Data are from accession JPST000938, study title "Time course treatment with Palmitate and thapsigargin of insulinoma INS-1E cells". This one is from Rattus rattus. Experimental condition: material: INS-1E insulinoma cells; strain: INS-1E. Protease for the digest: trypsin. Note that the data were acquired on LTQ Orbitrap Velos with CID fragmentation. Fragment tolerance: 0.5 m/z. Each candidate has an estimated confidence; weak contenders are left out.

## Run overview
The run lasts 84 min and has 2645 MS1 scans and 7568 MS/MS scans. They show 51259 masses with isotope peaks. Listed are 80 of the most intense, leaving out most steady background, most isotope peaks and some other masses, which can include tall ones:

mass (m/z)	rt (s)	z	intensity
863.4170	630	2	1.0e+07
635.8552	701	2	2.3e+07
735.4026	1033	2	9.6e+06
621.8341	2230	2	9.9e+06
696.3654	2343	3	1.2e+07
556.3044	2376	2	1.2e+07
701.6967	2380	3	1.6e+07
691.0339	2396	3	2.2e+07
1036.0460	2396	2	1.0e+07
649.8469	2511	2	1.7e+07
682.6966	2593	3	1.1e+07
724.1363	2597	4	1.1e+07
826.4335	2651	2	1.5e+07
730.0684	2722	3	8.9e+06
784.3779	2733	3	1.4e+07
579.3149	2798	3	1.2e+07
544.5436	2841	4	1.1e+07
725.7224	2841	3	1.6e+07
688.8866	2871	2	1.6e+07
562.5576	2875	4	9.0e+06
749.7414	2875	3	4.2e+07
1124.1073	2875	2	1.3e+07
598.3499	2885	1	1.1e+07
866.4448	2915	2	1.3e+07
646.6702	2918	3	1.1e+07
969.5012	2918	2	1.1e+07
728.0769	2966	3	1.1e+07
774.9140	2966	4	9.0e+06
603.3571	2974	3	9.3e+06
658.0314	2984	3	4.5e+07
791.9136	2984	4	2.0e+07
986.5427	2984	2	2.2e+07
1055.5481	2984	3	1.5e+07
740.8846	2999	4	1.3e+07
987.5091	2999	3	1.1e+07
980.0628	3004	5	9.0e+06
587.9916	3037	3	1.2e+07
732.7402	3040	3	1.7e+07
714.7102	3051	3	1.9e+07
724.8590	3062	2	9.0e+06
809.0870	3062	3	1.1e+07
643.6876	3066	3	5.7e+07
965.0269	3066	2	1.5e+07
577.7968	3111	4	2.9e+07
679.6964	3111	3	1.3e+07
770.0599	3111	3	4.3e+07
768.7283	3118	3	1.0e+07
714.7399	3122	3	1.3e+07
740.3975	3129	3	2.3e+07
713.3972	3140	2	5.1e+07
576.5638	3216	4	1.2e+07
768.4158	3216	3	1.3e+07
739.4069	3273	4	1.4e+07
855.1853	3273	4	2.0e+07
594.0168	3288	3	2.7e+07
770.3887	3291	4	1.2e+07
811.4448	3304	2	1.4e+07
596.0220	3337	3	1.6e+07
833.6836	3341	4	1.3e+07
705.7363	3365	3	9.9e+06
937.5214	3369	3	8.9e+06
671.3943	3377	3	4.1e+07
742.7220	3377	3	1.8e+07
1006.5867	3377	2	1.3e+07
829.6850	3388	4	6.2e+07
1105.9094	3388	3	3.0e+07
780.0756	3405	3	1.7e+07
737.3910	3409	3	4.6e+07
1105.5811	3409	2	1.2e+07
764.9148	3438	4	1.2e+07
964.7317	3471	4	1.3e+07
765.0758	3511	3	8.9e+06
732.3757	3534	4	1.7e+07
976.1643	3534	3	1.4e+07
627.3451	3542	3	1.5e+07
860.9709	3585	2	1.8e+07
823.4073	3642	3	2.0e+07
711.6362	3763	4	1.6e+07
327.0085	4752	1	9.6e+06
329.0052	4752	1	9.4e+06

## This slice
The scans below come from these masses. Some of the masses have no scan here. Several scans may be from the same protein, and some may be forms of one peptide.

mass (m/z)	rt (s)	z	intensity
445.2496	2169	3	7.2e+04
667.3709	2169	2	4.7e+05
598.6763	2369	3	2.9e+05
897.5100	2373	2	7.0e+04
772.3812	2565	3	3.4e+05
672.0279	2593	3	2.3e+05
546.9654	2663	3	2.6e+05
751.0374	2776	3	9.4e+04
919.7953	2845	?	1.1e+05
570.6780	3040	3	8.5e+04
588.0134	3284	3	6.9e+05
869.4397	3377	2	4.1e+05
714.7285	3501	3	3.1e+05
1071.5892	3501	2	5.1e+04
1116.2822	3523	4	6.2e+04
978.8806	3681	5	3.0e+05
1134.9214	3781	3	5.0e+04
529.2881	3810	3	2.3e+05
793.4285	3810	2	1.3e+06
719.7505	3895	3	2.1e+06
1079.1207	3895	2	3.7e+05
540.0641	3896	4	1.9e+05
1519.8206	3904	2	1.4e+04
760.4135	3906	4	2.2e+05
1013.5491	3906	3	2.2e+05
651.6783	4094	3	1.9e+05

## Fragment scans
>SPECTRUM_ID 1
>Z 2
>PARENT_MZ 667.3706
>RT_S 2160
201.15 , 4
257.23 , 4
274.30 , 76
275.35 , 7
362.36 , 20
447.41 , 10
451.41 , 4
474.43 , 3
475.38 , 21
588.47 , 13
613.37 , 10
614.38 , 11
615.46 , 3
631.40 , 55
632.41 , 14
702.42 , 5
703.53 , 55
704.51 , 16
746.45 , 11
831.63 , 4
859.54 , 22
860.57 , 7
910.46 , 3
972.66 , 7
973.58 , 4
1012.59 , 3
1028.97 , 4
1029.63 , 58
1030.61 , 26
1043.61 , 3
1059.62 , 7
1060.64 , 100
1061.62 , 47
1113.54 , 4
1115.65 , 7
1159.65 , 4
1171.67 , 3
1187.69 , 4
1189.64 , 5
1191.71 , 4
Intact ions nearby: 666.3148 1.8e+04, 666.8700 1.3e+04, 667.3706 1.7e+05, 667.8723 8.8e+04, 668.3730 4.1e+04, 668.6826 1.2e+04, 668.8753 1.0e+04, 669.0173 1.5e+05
Best match: (itraq8)-GILDQNDVR
Estimated confidence: confident, 99%
Alternative assignments: none close
Identified fragments: {"257.23": "y2-NH3", "274.30": "y2", "362.36": "b1", "447.41": "a2", "475.38": "b2", "588.47": "b3", "613.37": "y5-H2O", "614.38": "y5-NH3", "615.46": "y5-NH3 M+1", "631.40": "y5", "632.41": "y5 M+1", "703.53": "b4", "704.51": "b4 M+1", "746.45": "y6", "831.63": "b5", "859.54": "y7", "860.57": "y7 M+1", "972.66": "y8", "973.58": "y8 M+1", "1043.61": "b7-NH3", "1060.64": "b7", "1061.62": "b7 M+1", "1159.65": "b8"}

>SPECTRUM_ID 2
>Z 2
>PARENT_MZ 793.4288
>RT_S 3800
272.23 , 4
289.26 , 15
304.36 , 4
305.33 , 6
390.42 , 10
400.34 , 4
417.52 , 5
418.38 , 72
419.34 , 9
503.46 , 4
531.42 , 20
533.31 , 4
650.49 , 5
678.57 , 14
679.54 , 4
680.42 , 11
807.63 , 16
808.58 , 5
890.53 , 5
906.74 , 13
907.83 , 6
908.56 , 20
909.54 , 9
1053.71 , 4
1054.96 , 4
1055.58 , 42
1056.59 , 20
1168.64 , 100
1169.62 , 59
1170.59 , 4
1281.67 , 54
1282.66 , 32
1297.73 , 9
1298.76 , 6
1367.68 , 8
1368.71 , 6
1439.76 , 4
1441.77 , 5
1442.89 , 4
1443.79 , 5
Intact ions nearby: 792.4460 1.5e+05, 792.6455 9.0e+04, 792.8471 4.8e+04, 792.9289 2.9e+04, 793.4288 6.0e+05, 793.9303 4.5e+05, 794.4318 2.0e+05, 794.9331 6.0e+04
Best match: (itraq8)-ILFEVFDENR
Estimated confidence: leaning, 65%
Alternative assignments: (itraq8)-LLFEVFDENR (doubtful, 35%)
The I/L forms fit the peaks equally well.
Identified fragments (best match): {"272.23": "y2-NH3", "289.26": "y2", "390.42": "a1", "400.34": "y3-H2O", "418.38": "b1 or y3", "503.46": "a2", "531.42": "b2", "533.31": "y4", "650.49": "a3", "678.57": "b3", "679.54": "b3 M+1", "680.42": "y5", "807.63": "b4", "808.58": "b4 M+1", "890.53": "y7-H2O", "906.74": "b5", "907.83": "b5 M+1", "908.56": "y7", "909.54": "y7 M+1", "1053.71": "b6", "1055.58": "y8", "1056.59": "y8 M+1", "1168.64": "y9", "1169.62": "y9 M+1", "1297.73": "b8", "1298.76": "b8 M+1"}

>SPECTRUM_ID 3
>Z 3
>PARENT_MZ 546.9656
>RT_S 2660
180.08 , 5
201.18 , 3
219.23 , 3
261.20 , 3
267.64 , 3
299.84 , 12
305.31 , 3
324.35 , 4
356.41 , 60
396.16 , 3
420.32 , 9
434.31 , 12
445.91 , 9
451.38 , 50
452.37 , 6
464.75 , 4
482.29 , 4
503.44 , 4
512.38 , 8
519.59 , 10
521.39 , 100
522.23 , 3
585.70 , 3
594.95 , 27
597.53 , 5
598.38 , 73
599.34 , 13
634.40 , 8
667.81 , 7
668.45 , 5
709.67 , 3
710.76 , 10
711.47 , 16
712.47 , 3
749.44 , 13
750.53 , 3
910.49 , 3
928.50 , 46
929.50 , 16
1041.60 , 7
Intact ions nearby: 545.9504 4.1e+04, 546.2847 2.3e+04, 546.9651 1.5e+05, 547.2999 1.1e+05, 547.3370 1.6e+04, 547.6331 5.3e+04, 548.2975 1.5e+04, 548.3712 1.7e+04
Best match: (itraq8)-QMFTNDFK(itraq8)
Estimated confidence: tentative, 50%
Alternative assignments: (itraq8)-FESEMLM(ox)K(itraq8) (doubtful, 10%)
The evidence is split between these peptides.
Identified fragments (best match): {"299.84": "y2²⁺", "356.41": "b3²⁺", "434.31": "y1-NH3", "451.38": "y1", "452.37": "y1 M+1", "464.75": "y5²⁺", "512.38": "b6-H2O²⁺", "521.39": "b6²⁺", "594.95": "b7²⁺ or y7-H2O²⁺", "598.38": "y2", "599.34": "y2 M+1", "711.47": "b3", "712.47": "b3 M+1", "928.50": "y5", "929.50": "y5 M+1", "1041.60": "b6"}

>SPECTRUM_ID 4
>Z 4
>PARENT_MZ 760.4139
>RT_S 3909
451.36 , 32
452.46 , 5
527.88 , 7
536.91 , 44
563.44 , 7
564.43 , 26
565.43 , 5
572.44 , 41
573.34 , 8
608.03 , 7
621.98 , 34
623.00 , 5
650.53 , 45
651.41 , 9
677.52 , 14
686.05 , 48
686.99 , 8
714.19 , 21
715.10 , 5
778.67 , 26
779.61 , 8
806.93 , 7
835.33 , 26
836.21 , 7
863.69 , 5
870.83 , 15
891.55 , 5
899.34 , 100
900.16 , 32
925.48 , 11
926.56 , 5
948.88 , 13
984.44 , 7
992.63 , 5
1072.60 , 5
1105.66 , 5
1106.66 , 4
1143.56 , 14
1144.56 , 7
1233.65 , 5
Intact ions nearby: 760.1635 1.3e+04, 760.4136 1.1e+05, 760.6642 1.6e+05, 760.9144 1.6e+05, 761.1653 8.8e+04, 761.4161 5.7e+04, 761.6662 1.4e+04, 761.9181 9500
Best match: (itraq8)-TADGEFM(ox)AVGAIEPQFYTLLLK(itraq8)
Estimated confidence: confident, 99%
Alternative assignments: none close
Identified fragments: {"451.36": "y1", "452.46": "y1 M+1", "527.88": "y6²⁺", "536.91": "b7²⁺", "564.43": "y2", "565.43": "y2 M+1", "572.44": "b8²⁺", "621.98": "b9²⁺", "650.53": "b10²⁺", "677.52": "y3", "686.05": "b11²⁺", "714.19": "y9²⁺", "778.67": "y10²⁺", "806.93": "b13²⁺", "835.33": "y11²⁺", "870.83": "y12²⁺", "891.55": "y5", "899.34": "y13²⁺", "925.48": "b6", "926.56": "b6 M+1", "948.88": "y14²⁺", "1072.60": "b7", "1143.56": "b8", "1144.56": "b8 M+1"}

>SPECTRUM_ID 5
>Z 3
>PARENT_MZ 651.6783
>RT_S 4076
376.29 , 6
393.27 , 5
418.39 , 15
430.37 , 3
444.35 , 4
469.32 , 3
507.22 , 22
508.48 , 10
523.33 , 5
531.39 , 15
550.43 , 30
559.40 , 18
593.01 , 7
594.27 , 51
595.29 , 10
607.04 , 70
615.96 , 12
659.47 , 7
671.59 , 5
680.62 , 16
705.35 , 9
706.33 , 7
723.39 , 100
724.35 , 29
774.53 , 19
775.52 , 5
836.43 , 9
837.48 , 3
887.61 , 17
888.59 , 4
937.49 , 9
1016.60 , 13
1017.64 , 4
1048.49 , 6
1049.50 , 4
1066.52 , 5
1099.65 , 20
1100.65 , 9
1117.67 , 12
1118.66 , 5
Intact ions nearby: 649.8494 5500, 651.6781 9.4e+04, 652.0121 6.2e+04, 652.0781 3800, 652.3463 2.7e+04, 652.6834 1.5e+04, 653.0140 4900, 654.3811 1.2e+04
Best match: (itraq8)-FAEAPSC(cam)LIIQM(ox)PR
Estimated confidence: tentative, 40%
Alternative assignments: none close
Identified fragments: {"523.33": "b2", "607.04": "y10-H2O²⁺", "615.96": "y10²⁺", "705.35": "b4-H2O", "723.39": "b4", "724.35": "b4 M+1"}

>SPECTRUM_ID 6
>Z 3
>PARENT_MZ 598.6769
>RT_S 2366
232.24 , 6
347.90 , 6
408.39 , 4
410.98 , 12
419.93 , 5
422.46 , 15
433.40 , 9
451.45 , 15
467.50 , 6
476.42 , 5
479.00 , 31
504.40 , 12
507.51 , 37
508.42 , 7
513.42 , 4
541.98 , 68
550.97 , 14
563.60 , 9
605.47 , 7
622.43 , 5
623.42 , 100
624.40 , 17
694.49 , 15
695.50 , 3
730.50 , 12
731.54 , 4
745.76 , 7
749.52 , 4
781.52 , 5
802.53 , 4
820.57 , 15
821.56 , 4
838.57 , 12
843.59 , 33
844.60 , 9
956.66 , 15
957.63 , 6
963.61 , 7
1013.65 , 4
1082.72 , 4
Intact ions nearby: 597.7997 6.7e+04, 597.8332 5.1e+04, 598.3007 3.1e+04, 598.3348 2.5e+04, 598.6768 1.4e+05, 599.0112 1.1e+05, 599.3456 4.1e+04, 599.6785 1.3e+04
Best match: (itraq8)-QAPEILGSAN(deam)GK(itraq8)
Estimated confidence: fairly confident, 95%
Alternative assignments: none close
Identified fragments: {"347.90": "y4²⁺", "410.98": "y6-H2O²⁺", "419.93": "y6²⁺", "422.46": "b5²⁺", "433.40": "b1", "451.45": "y1", "467.50": "y7-H2O²⁺", "479.00": "b6²⁺", "504.40": "b2", "507.51": "b7²⁺", "541.98": "b8-H2O²⁺", "550.97": "b8²⁺", "605.47": "y3-H2O", "623.42": "y3", "624.40": "y3 M+1", "694.49": "y4", "695.50": "y4 M+1", "730.50": "b4", "731.54": "b4 M+1", "781.52": "y5", "820.57": "y6-H2O", "838.57": "y6", "843.59": "b5", "844.60": "b5 M+1", "956.66": "b6", "957.63": "b6 M+1", "1013.65": "b7", "1082.72": "b8-H2O"}

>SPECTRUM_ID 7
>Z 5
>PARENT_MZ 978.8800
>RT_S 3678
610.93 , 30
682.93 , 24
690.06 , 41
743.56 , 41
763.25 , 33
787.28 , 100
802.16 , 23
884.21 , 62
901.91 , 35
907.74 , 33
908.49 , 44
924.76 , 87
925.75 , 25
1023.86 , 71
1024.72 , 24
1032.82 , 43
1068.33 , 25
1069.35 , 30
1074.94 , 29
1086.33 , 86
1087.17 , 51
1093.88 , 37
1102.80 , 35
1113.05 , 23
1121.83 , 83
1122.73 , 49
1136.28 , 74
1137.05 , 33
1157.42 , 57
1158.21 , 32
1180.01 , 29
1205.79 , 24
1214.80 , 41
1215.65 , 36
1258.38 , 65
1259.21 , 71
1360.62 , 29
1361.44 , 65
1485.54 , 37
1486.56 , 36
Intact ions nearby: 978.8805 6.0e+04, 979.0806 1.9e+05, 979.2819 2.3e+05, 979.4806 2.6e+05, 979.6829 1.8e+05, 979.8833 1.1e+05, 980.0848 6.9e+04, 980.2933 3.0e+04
Best match: (itraq8)-LTDADAM(ox)K(itraq8)YTIVVSATASDAAPLQYLAPYSGC(cam)SM(diox)GEYFR
Estimated confidence: doubtful, 30%
Alternative assignments: none close
Identified fragments: {"924.76": "b11²⁺", "1023.86": "b13²⁺", "1102.80": "b15²⁺", "1121.83": "y19²⁺", "1157.42": "y20²⁺", "1205.79": "y21-H2O²⁺", "1214.80": "y21²⁺", "1258.38": "y22²⁺", "1360.62": "b21²⁺", "1485.54": "y12", "1486.56": "y12 M+1"}

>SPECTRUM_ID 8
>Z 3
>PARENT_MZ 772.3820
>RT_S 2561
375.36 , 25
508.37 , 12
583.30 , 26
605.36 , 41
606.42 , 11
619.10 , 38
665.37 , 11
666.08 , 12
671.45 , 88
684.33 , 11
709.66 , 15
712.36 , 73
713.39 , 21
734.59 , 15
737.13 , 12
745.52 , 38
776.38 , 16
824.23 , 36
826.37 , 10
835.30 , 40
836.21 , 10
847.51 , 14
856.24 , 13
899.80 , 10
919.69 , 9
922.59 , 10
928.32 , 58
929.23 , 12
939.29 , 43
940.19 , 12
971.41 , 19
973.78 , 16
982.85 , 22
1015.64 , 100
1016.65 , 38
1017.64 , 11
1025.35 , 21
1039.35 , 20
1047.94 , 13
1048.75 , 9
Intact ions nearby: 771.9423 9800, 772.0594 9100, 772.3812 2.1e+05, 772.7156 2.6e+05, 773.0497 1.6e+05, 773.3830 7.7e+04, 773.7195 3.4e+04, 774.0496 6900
Best match: (ac)-M(ox)DRGEEPLSARPALETESLR
Estimated confidence: confident, 99%
Alternative assignments: none close
Identified fragments: {"375.36": "y3", "605.36": "y5", "606.42": "y5 M+1", "619.10": "y17³⁺", "665.37": "y12²⁺ or y18-H2O³⁺", "671.45": "y18³⁺", "709.66": "y19³⁺", "734.59": "y6", "776.38": "b6", "835.30": "y15²⁺", "847.51": "y7", "856.24": "b15²⁺", "899.80": "y16²⁺", "928.32": "y17²⁺", "1015.64": "y9", "1016.65": "y9 M+1"}

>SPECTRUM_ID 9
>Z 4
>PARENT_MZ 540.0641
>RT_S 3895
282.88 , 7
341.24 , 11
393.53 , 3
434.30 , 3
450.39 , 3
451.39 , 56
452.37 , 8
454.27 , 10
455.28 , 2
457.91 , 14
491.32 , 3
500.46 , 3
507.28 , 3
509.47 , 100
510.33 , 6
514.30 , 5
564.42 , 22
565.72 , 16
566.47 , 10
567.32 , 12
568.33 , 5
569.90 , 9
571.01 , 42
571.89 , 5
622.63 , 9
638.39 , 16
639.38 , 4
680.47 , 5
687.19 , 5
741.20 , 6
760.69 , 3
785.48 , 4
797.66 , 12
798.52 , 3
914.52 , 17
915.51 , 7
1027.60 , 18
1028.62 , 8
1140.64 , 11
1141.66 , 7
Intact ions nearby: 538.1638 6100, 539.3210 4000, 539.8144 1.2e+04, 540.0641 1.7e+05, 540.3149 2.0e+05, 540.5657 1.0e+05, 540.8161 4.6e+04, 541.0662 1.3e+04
Best match: (itraq8)-EGFFELIPQDLIK(itraq8)
Estimated confidence: confident, 99%
Alternative assignments: none close
Identified fragments: {"282.88": "y2²⁺", "434.30": "b1", "451.39": "y1", "452.37": "y1 M+1", "457.91": "b5²⁺", "491.32": "b2", "500.46": "y6-H2O²⁺", "509.47": "y6²⁺", "514.30": "b6²⁺", "564.42": "y2", "565.72": "y7²⁺", "571.01": "b7²⁺", "622.63": "y8²⁺", "638.39": "b3", "639.38": "b3 M+1", "687.19": "y9²⁺", "741.20": "b10²⁺", "760.69": "y10²⁺", "785.48": "b4", "797.66": "b11²⁺", "914.52": "b5", "915.51": "b5 M+1", "1027.60": "b6", "1028.62": "b6 M+1", "1140.64": "b7", "1141.66": "b7 M+1"}

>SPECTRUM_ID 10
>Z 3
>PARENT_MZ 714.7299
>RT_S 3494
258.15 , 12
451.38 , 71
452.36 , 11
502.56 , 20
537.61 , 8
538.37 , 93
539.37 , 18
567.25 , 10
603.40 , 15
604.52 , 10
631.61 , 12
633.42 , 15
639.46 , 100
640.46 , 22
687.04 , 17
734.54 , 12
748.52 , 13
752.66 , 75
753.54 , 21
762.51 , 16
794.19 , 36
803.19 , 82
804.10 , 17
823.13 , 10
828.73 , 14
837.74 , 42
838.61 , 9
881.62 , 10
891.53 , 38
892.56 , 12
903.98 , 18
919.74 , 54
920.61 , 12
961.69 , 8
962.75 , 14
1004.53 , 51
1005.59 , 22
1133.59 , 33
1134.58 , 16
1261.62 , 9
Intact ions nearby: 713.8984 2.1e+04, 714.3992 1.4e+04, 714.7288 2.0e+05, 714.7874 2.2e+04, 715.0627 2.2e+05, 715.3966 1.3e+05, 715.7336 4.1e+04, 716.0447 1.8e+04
Best match: (itraq8)-SAGLEEIEQELTSK(itraq8)
Estimated confidence: confident, 99%
Alternative assignments: none close
Identified fragments: {"451.38": "y1", "452.36": "y1 M+1", "538.37": "y2", "539.37": "y2 M+1", "567.25": "b8²⁺", "631.61": "b9²⁺", "633.42": "b4", "639.46": "y3", "640.46": "y3 M+1", "687.04": "b10-H2O²⁺", "734.54": "y4-H2O", "752.66": "b11²⁺ or y4", "762.51": "b5", "794.19": "b12-H2O²⁺", "803.19": "b12²⁺", "837.74": "b13-H2O²⁺", "881.62": "y5", "891.53": "b6", "892.56": "b6 M+1", "1004.53": "b7", "1005.59": "b7 M+1", "1133.59": "b8", "1134.58": "b8 M+1", "1261.62": "b9"}

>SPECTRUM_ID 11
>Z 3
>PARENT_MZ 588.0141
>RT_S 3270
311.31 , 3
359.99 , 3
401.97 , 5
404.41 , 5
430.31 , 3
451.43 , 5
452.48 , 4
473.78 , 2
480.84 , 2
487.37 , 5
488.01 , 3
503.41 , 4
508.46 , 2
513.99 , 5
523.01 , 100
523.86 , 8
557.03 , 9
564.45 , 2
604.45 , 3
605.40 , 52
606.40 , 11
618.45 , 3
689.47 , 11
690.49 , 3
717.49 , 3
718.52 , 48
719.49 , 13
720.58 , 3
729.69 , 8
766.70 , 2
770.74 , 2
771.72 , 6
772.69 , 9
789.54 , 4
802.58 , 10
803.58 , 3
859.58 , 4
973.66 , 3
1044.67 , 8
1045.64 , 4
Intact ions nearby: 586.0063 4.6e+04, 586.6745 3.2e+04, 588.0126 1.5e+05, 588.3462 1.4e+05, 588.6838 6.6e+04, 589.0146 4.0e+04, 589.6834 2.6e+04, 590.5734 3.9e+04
Best match: (itraq8)-VVDALGNAID(-h2o)GK(itraq8)
Estimated confidence: fairly confident, 90%
Alternative assignments: none close
Identified fragments: {"404.41": "b1", "430.31": "b6²⁺", "451.43": "y1", "480.84": "y7²⁺", "487.37": "b7²⁺", "503.41": "b2", "508.46": "y2", "513.99": "b8-H2O²⁺", "523.01": "b8²⁺", "605.40": "y3", "606.40": "y3 M+1", "618.45": "b3", "689.47": "b4", "690.49": "b4 M+1", "718.52": "y4", "719.49": "y4 M+1", "789.54": "y5", "802.58": "b5", "803.58": "b5 M+1", "859.58": "b6", "973.66": "b7", "1044.67": "b8", "1045.64": "b8 M+1"}

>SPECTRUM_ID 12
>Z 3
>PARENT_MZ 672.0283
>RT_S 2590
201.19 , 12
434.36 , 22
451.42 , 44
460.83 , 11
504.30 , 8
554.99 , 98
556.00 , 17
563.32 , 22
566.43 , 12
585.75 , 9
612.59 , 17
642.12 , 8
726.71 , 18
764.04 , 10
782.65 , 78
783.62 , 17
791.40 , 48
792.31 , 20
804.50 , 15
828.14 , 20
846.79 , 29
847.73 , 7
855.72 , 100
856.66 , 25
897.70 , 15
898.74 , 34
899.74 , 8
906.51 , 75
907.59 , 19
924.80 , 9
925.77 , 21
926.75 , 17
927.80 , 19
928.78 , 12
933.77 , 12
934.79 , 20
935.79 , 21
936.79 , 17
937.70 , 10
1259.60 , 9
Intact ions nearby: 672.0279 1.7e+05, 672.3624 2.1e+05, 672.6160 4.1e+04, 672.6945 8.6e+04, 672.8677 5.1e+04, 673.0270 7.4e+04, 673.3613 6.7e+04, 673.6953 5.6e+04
Best match: (itraq8)-EEVEDLC(cam)RLDK(itraq8)
Estimated confidence: confident, 99%
Alternative assignments: none close
Identified fragments: {"434.36": "b1", "451.42": "y1", "554.99": "y6²⁺", "563.32": "b2", "566.43": "y2", "612.59": "y7²⁺", "726.71": "y9²⁺", "782.65": "b10²⁺", "791.40": "b4 or y10²⁺", "906.51": "b5", "907.59": "b5 M+1"}

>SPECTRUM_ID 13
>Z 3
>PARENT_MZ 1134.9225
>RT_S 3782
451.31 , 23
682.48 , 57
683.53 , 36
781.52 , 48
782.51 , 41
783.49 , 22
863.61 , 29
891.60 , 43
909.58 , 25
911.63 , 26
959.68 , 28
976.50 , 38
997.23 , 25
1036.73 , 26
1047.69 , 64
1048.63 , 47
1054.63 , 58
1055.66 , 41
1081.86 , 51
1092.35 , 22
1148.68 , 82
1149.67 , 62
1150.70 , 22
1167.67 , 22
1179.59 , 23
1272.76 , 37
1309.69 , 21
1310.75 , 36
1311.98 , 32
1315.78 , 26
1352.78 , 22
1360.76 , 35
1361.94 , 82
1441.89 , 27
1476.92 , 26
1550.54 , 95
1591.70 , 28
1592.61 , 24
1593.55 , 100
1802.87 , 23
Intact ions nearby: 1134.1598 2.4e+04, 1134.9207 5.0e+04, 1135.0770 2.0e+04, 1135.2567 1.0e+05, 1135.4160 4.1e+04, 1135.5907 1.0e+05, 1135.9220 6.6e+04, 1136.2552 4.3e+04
Best match: (itraq8)-LC(cam)GEVLATPTENEEIQFLC(cam)IVC(cam)AK(itraq8)
Estimated confidence: fairly confident, 90%
Alternative assignments: none close
Identified fragments: {"451.31": "y1", "682.48": "y3", "781.52": "y4", "863.61": "b5", "976.50": "b6", "1047.69": "b7", "1048.63": "b7 M+1", "1054.63": "y6", "1055.66": "y6 M+1", "1148.68": "b8", "1149.67": "b8 M+1", "1167.67": "y7", "1476.92": "b23²⁺"}

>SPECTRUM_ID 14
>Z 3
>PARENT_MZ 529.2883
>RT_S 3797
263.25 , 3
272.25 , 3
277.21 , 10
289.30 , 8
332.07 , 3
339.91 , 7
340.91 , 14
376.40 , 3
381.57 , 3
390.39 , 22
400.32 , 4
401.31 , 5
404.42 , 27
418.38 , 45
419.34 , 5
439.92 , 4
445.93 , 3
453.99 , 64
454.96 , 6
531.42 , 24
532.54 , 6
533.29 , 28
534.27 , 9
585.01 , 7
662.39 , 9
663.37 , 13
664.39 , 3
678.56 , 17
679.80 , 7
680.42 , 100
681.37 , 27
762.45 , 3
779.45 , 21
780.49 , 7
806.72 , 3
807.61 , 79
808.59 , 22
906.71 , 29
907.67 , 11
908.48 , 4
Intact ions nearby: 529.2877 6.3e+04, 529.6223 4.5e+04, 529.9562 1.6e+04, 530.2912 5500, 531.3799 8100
Best match: (itraq8)-ILFEVFDENR
Estimated confidence: leaning, 65%
Alternative assignments: (itraq8)-LLFEVFDENR (doubtful, 35%)
The I/L forms fit the peaks equally well.
Identified fragments (best match): {"272.25": "y2-NH3", "289.30": "y2", "340.91": "y5²⁺", "390.39": "a1 or y6²⁺", "400.32": "y3-H2O", "401.31": "y3-NH3", "404.42": "b4²⁺", "418.38": "b1 or y3", "453.99": "b5²⁺", "531.42": "b2", "532.54": "b2 M+1", "533.29": "y4", "534.27": "y4 M+1", "662.39": "y5-H2O", "663.37": "y5-NH3", "664.39": "y5-NH3 M+1", "678.56": "b3", "680.42": "y5", "681.37": "y5 M+1", "762.45": "y6-NH3", "779.45": "y6", "780.49": "y6 M+1", "807.61": "b4", "808.59": "b4 M+1", "906.71": "b5", "907.67": "b5 M+1"}

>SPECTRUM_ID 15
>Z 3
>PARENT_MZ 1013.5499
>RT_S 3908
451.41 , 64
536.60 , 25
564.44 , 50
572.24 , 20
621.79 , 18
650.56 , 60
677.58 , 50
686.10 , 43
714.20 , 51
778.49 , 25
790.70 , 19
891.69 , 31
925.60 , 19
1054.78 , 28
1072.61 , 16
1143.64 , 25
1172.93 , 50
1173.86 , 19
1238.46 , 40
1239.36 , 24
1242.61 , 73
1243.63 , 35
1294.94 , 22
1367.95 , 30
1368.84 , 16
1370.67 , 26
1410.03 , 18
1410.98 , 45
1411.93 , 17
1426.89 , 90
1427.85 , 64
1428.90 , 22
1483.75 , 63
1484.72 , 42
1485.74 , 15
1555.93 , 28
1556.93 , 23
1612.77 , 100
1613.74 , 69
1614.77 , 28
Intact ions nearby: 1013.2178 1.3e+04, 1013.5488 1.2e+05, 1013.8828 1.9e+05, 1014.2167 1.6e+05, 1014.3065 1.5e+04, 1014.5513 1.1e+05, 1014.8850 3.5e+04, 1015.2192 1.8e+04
Same neutral mass as scan 4, in a different charge state and at about the same time. Recurring here: scan 4's b8²⁺, b9²⁺, b11²⁺, y1, y2, y3, y5 and y9²⁺.
Best match: (itraq8)-TADGEFM(ox)AVGAIEPQFYTLLLK(itraq8)
Estimated confidence: confident, 99%
Alternative assignments: none close
Identified fragments: {"451.41": "y1", "564.44": "y2", "572.24": "b8²⁺", "621.79": "b9²⁺", "677.58": "y3", "686.10": "b11²⁺", "714.20": "y9²⁺", "778.49": "b5 or y10²⁺", "790.70": "y4", "891.69": "y5", "925.60": "b6", "1054.78": "y6", "1072.61": "b7", "1143.64": "b8", "1238.46": "b20²⁺", "1242.61": "b9", "1243.63": "b9 M+1", "1294.94": "b21²⁺", "1370.67": "b11", "1426.89": "y9", "1427.85": "y9 M+1", "1483.75": "b12", "1484.72": "b12 M+1", "1555.93": "y10", "1556.93": "y10 M+1", "1612.77": "b13", "1613.74": "b13 M+1"}

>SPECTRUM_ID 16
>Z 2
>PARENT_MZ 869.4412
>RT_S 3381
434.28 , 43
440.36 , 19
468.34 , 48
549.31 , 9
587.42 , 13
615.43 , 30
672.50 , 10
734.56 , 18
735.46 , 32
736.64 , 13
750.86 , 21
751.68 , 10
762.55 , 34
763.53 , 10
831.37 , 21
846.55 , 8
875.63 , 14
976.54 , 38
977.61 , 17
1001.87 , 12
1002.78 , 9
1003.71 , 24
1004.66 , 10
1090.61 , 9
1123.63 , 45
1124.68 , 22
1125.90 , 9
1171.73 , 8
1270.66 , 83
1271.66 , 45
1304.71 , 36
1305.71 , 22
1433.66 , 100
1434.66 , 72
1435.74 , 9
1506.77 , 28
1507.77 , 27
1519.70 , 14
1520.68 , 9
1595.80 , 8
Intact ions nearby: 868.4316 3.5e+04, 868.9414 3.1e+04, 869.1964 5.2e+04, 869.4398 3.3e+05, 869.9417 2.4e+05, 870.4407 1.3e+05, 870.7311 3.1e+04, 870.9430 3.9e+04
Best match: (itraq8)-YFFLQSVDSDGR
Estimated confidence: confident, 99%
Alternative assignments: none close
Identified fragments: {"434.28": "y4", "440.36": "a1", "468.34": "b1", "549.31": "y5", "587.42": "a2", "615.43": "b2", "734.56": "a3", "735.46": "y7", "736.64": "y7 M+1", "762.55": "b3", "763.53": "b3 M+1", "846.55": "y8-NH3", "875.63": "b4", "976.54": "y9", "977.61": "y9 M+1", "1003.71": "b5", "1004.66": "b5 M+1", "1090.61": "b6", "1123.63": "y10", "1124.68": "y10 M+1", "1171.73": "b7-H2O", "1270.66": "y11", "1271.66": "y11 M+1", "1304.71": "b8", "1305.71": "b8 M+1", "1506.77": "b10", "1507.77": "b10 M+1"}

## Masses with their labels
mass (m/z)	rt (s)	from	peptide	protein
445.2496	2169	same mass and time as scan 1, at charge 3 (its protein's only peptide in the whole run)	(itraq8)-GILDQNDVR	Prxl2b (rests on one peptide)
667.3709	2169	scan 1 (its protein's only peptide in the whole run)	(itraq8)-GILDQNDVR	Prxl2b (rests on one peptide)
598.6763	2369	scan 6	(itraq8)-QAPEILGSAN(deam)GK(itraq8)	Nsd2
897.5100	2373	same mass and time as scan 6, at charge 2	(itraq8)-QAPEILGSAN(deam)GK(itraq8)	Nsd2
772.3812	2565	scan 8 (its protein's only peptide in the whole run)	(ac)-M(ox)DRGEEPLSARPALETESLR	Ratsg2 (rests on one peptide)
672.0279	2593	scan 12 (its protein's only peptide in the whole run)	(itraq8)-EEVEDLC(cam)RLDK(itraq8)	Aldh18a1 (rests on one peptide)
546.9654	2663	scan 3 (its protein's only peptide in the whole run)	(itraq8)-QMFTNDFK(itraq8) (uncertain)	Mis18bp1, if the peptide is right (rests on one peptide)
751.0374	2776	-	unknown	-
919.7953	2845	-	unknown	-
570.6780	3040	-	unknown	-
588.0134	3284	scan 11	(itraq8)-VVDALGNAID(-h2o)GK(itraq8)	Atp5f1a
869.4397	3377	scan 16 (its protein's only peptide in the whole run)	(itraq8)-YFFLQSVDSDGR	Poglut3 (rests on one peptide)
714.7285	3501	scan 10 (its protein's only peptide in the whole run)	(itraq8)-SAGLEEIEQELTSK(itraq8)	Bcas3 (rests on one peptide)
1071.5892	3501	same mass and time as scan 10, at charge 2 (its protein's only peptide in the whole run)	(itraq8)-SAGLEEIEQELTSK(itraq8)	Bcas3 (rests on one peptide)
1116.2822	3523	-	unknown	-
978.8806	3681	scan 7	(itraq8)-LTDADAM(ox)K(itraq8)YTIVVSATASDAAPLQYLAPYSGC(cam)SM(diox)GEYFR (only a guess)	Atp5f1a, if the peptide is right
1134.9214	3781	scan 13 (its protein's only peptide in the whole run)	(itraq8)-LC(cam)GEVLATPTENEEIQFLC(cam)IVC(cam)AK(itraq8)	Fhip2a (rests on one peptide)
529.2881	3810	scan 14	(itraq8)-ILFEVFDENR (I or L uncertain)	Nedd4
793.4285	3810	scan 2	(itraq8)-ILFEVFDENR (I or L uncertain)	Nedd4
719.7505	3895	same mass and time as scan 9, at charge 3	(itraq8)-EGFFELIPQDLIK(itraq8)	Nedd4
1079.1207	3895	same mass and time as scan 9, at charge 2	(itraq8)-EGFFELIPQDLIK(itraq8)	Nedd4
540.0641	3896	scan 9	(itraq8)-EGFFELIPQDLIK(itraq8)	Nedd4
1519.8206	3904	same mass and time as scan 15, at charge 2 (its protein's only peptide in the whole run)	(itraq8)-TADGEFM(ox)AVGAIEPQFYTLLLK(itraq8)	Amacr (rests on one peptide)
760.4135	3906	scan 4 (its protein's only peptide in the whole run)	(itraq8)-TADGEFM(ox)AVGAIEPQFYTLLLK(itraq8)	Amacr (rests on one peptide)
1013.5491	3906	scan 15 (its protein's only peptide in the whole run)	(itraq8)-TADGEFM(ox)AVGAIEPQFYTLLLK(itraq8)	Amacr (rests on one peptide)
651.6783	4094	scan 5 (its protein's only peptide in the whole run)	(itraq8)-FAEAPSC(cam)LIIQM(ox)PR (only a guess)	Cyld, if the peptide is right (rests on one peptide)

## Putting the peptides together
- Scans 2, 9 and 14: 2 peptides of E3 ubiquitin-protein ligase NEDD4 (Nedd4, Q62940, Rattus norvegicus). These scans cover residues 143-152 and 741-753 of its 887 residues.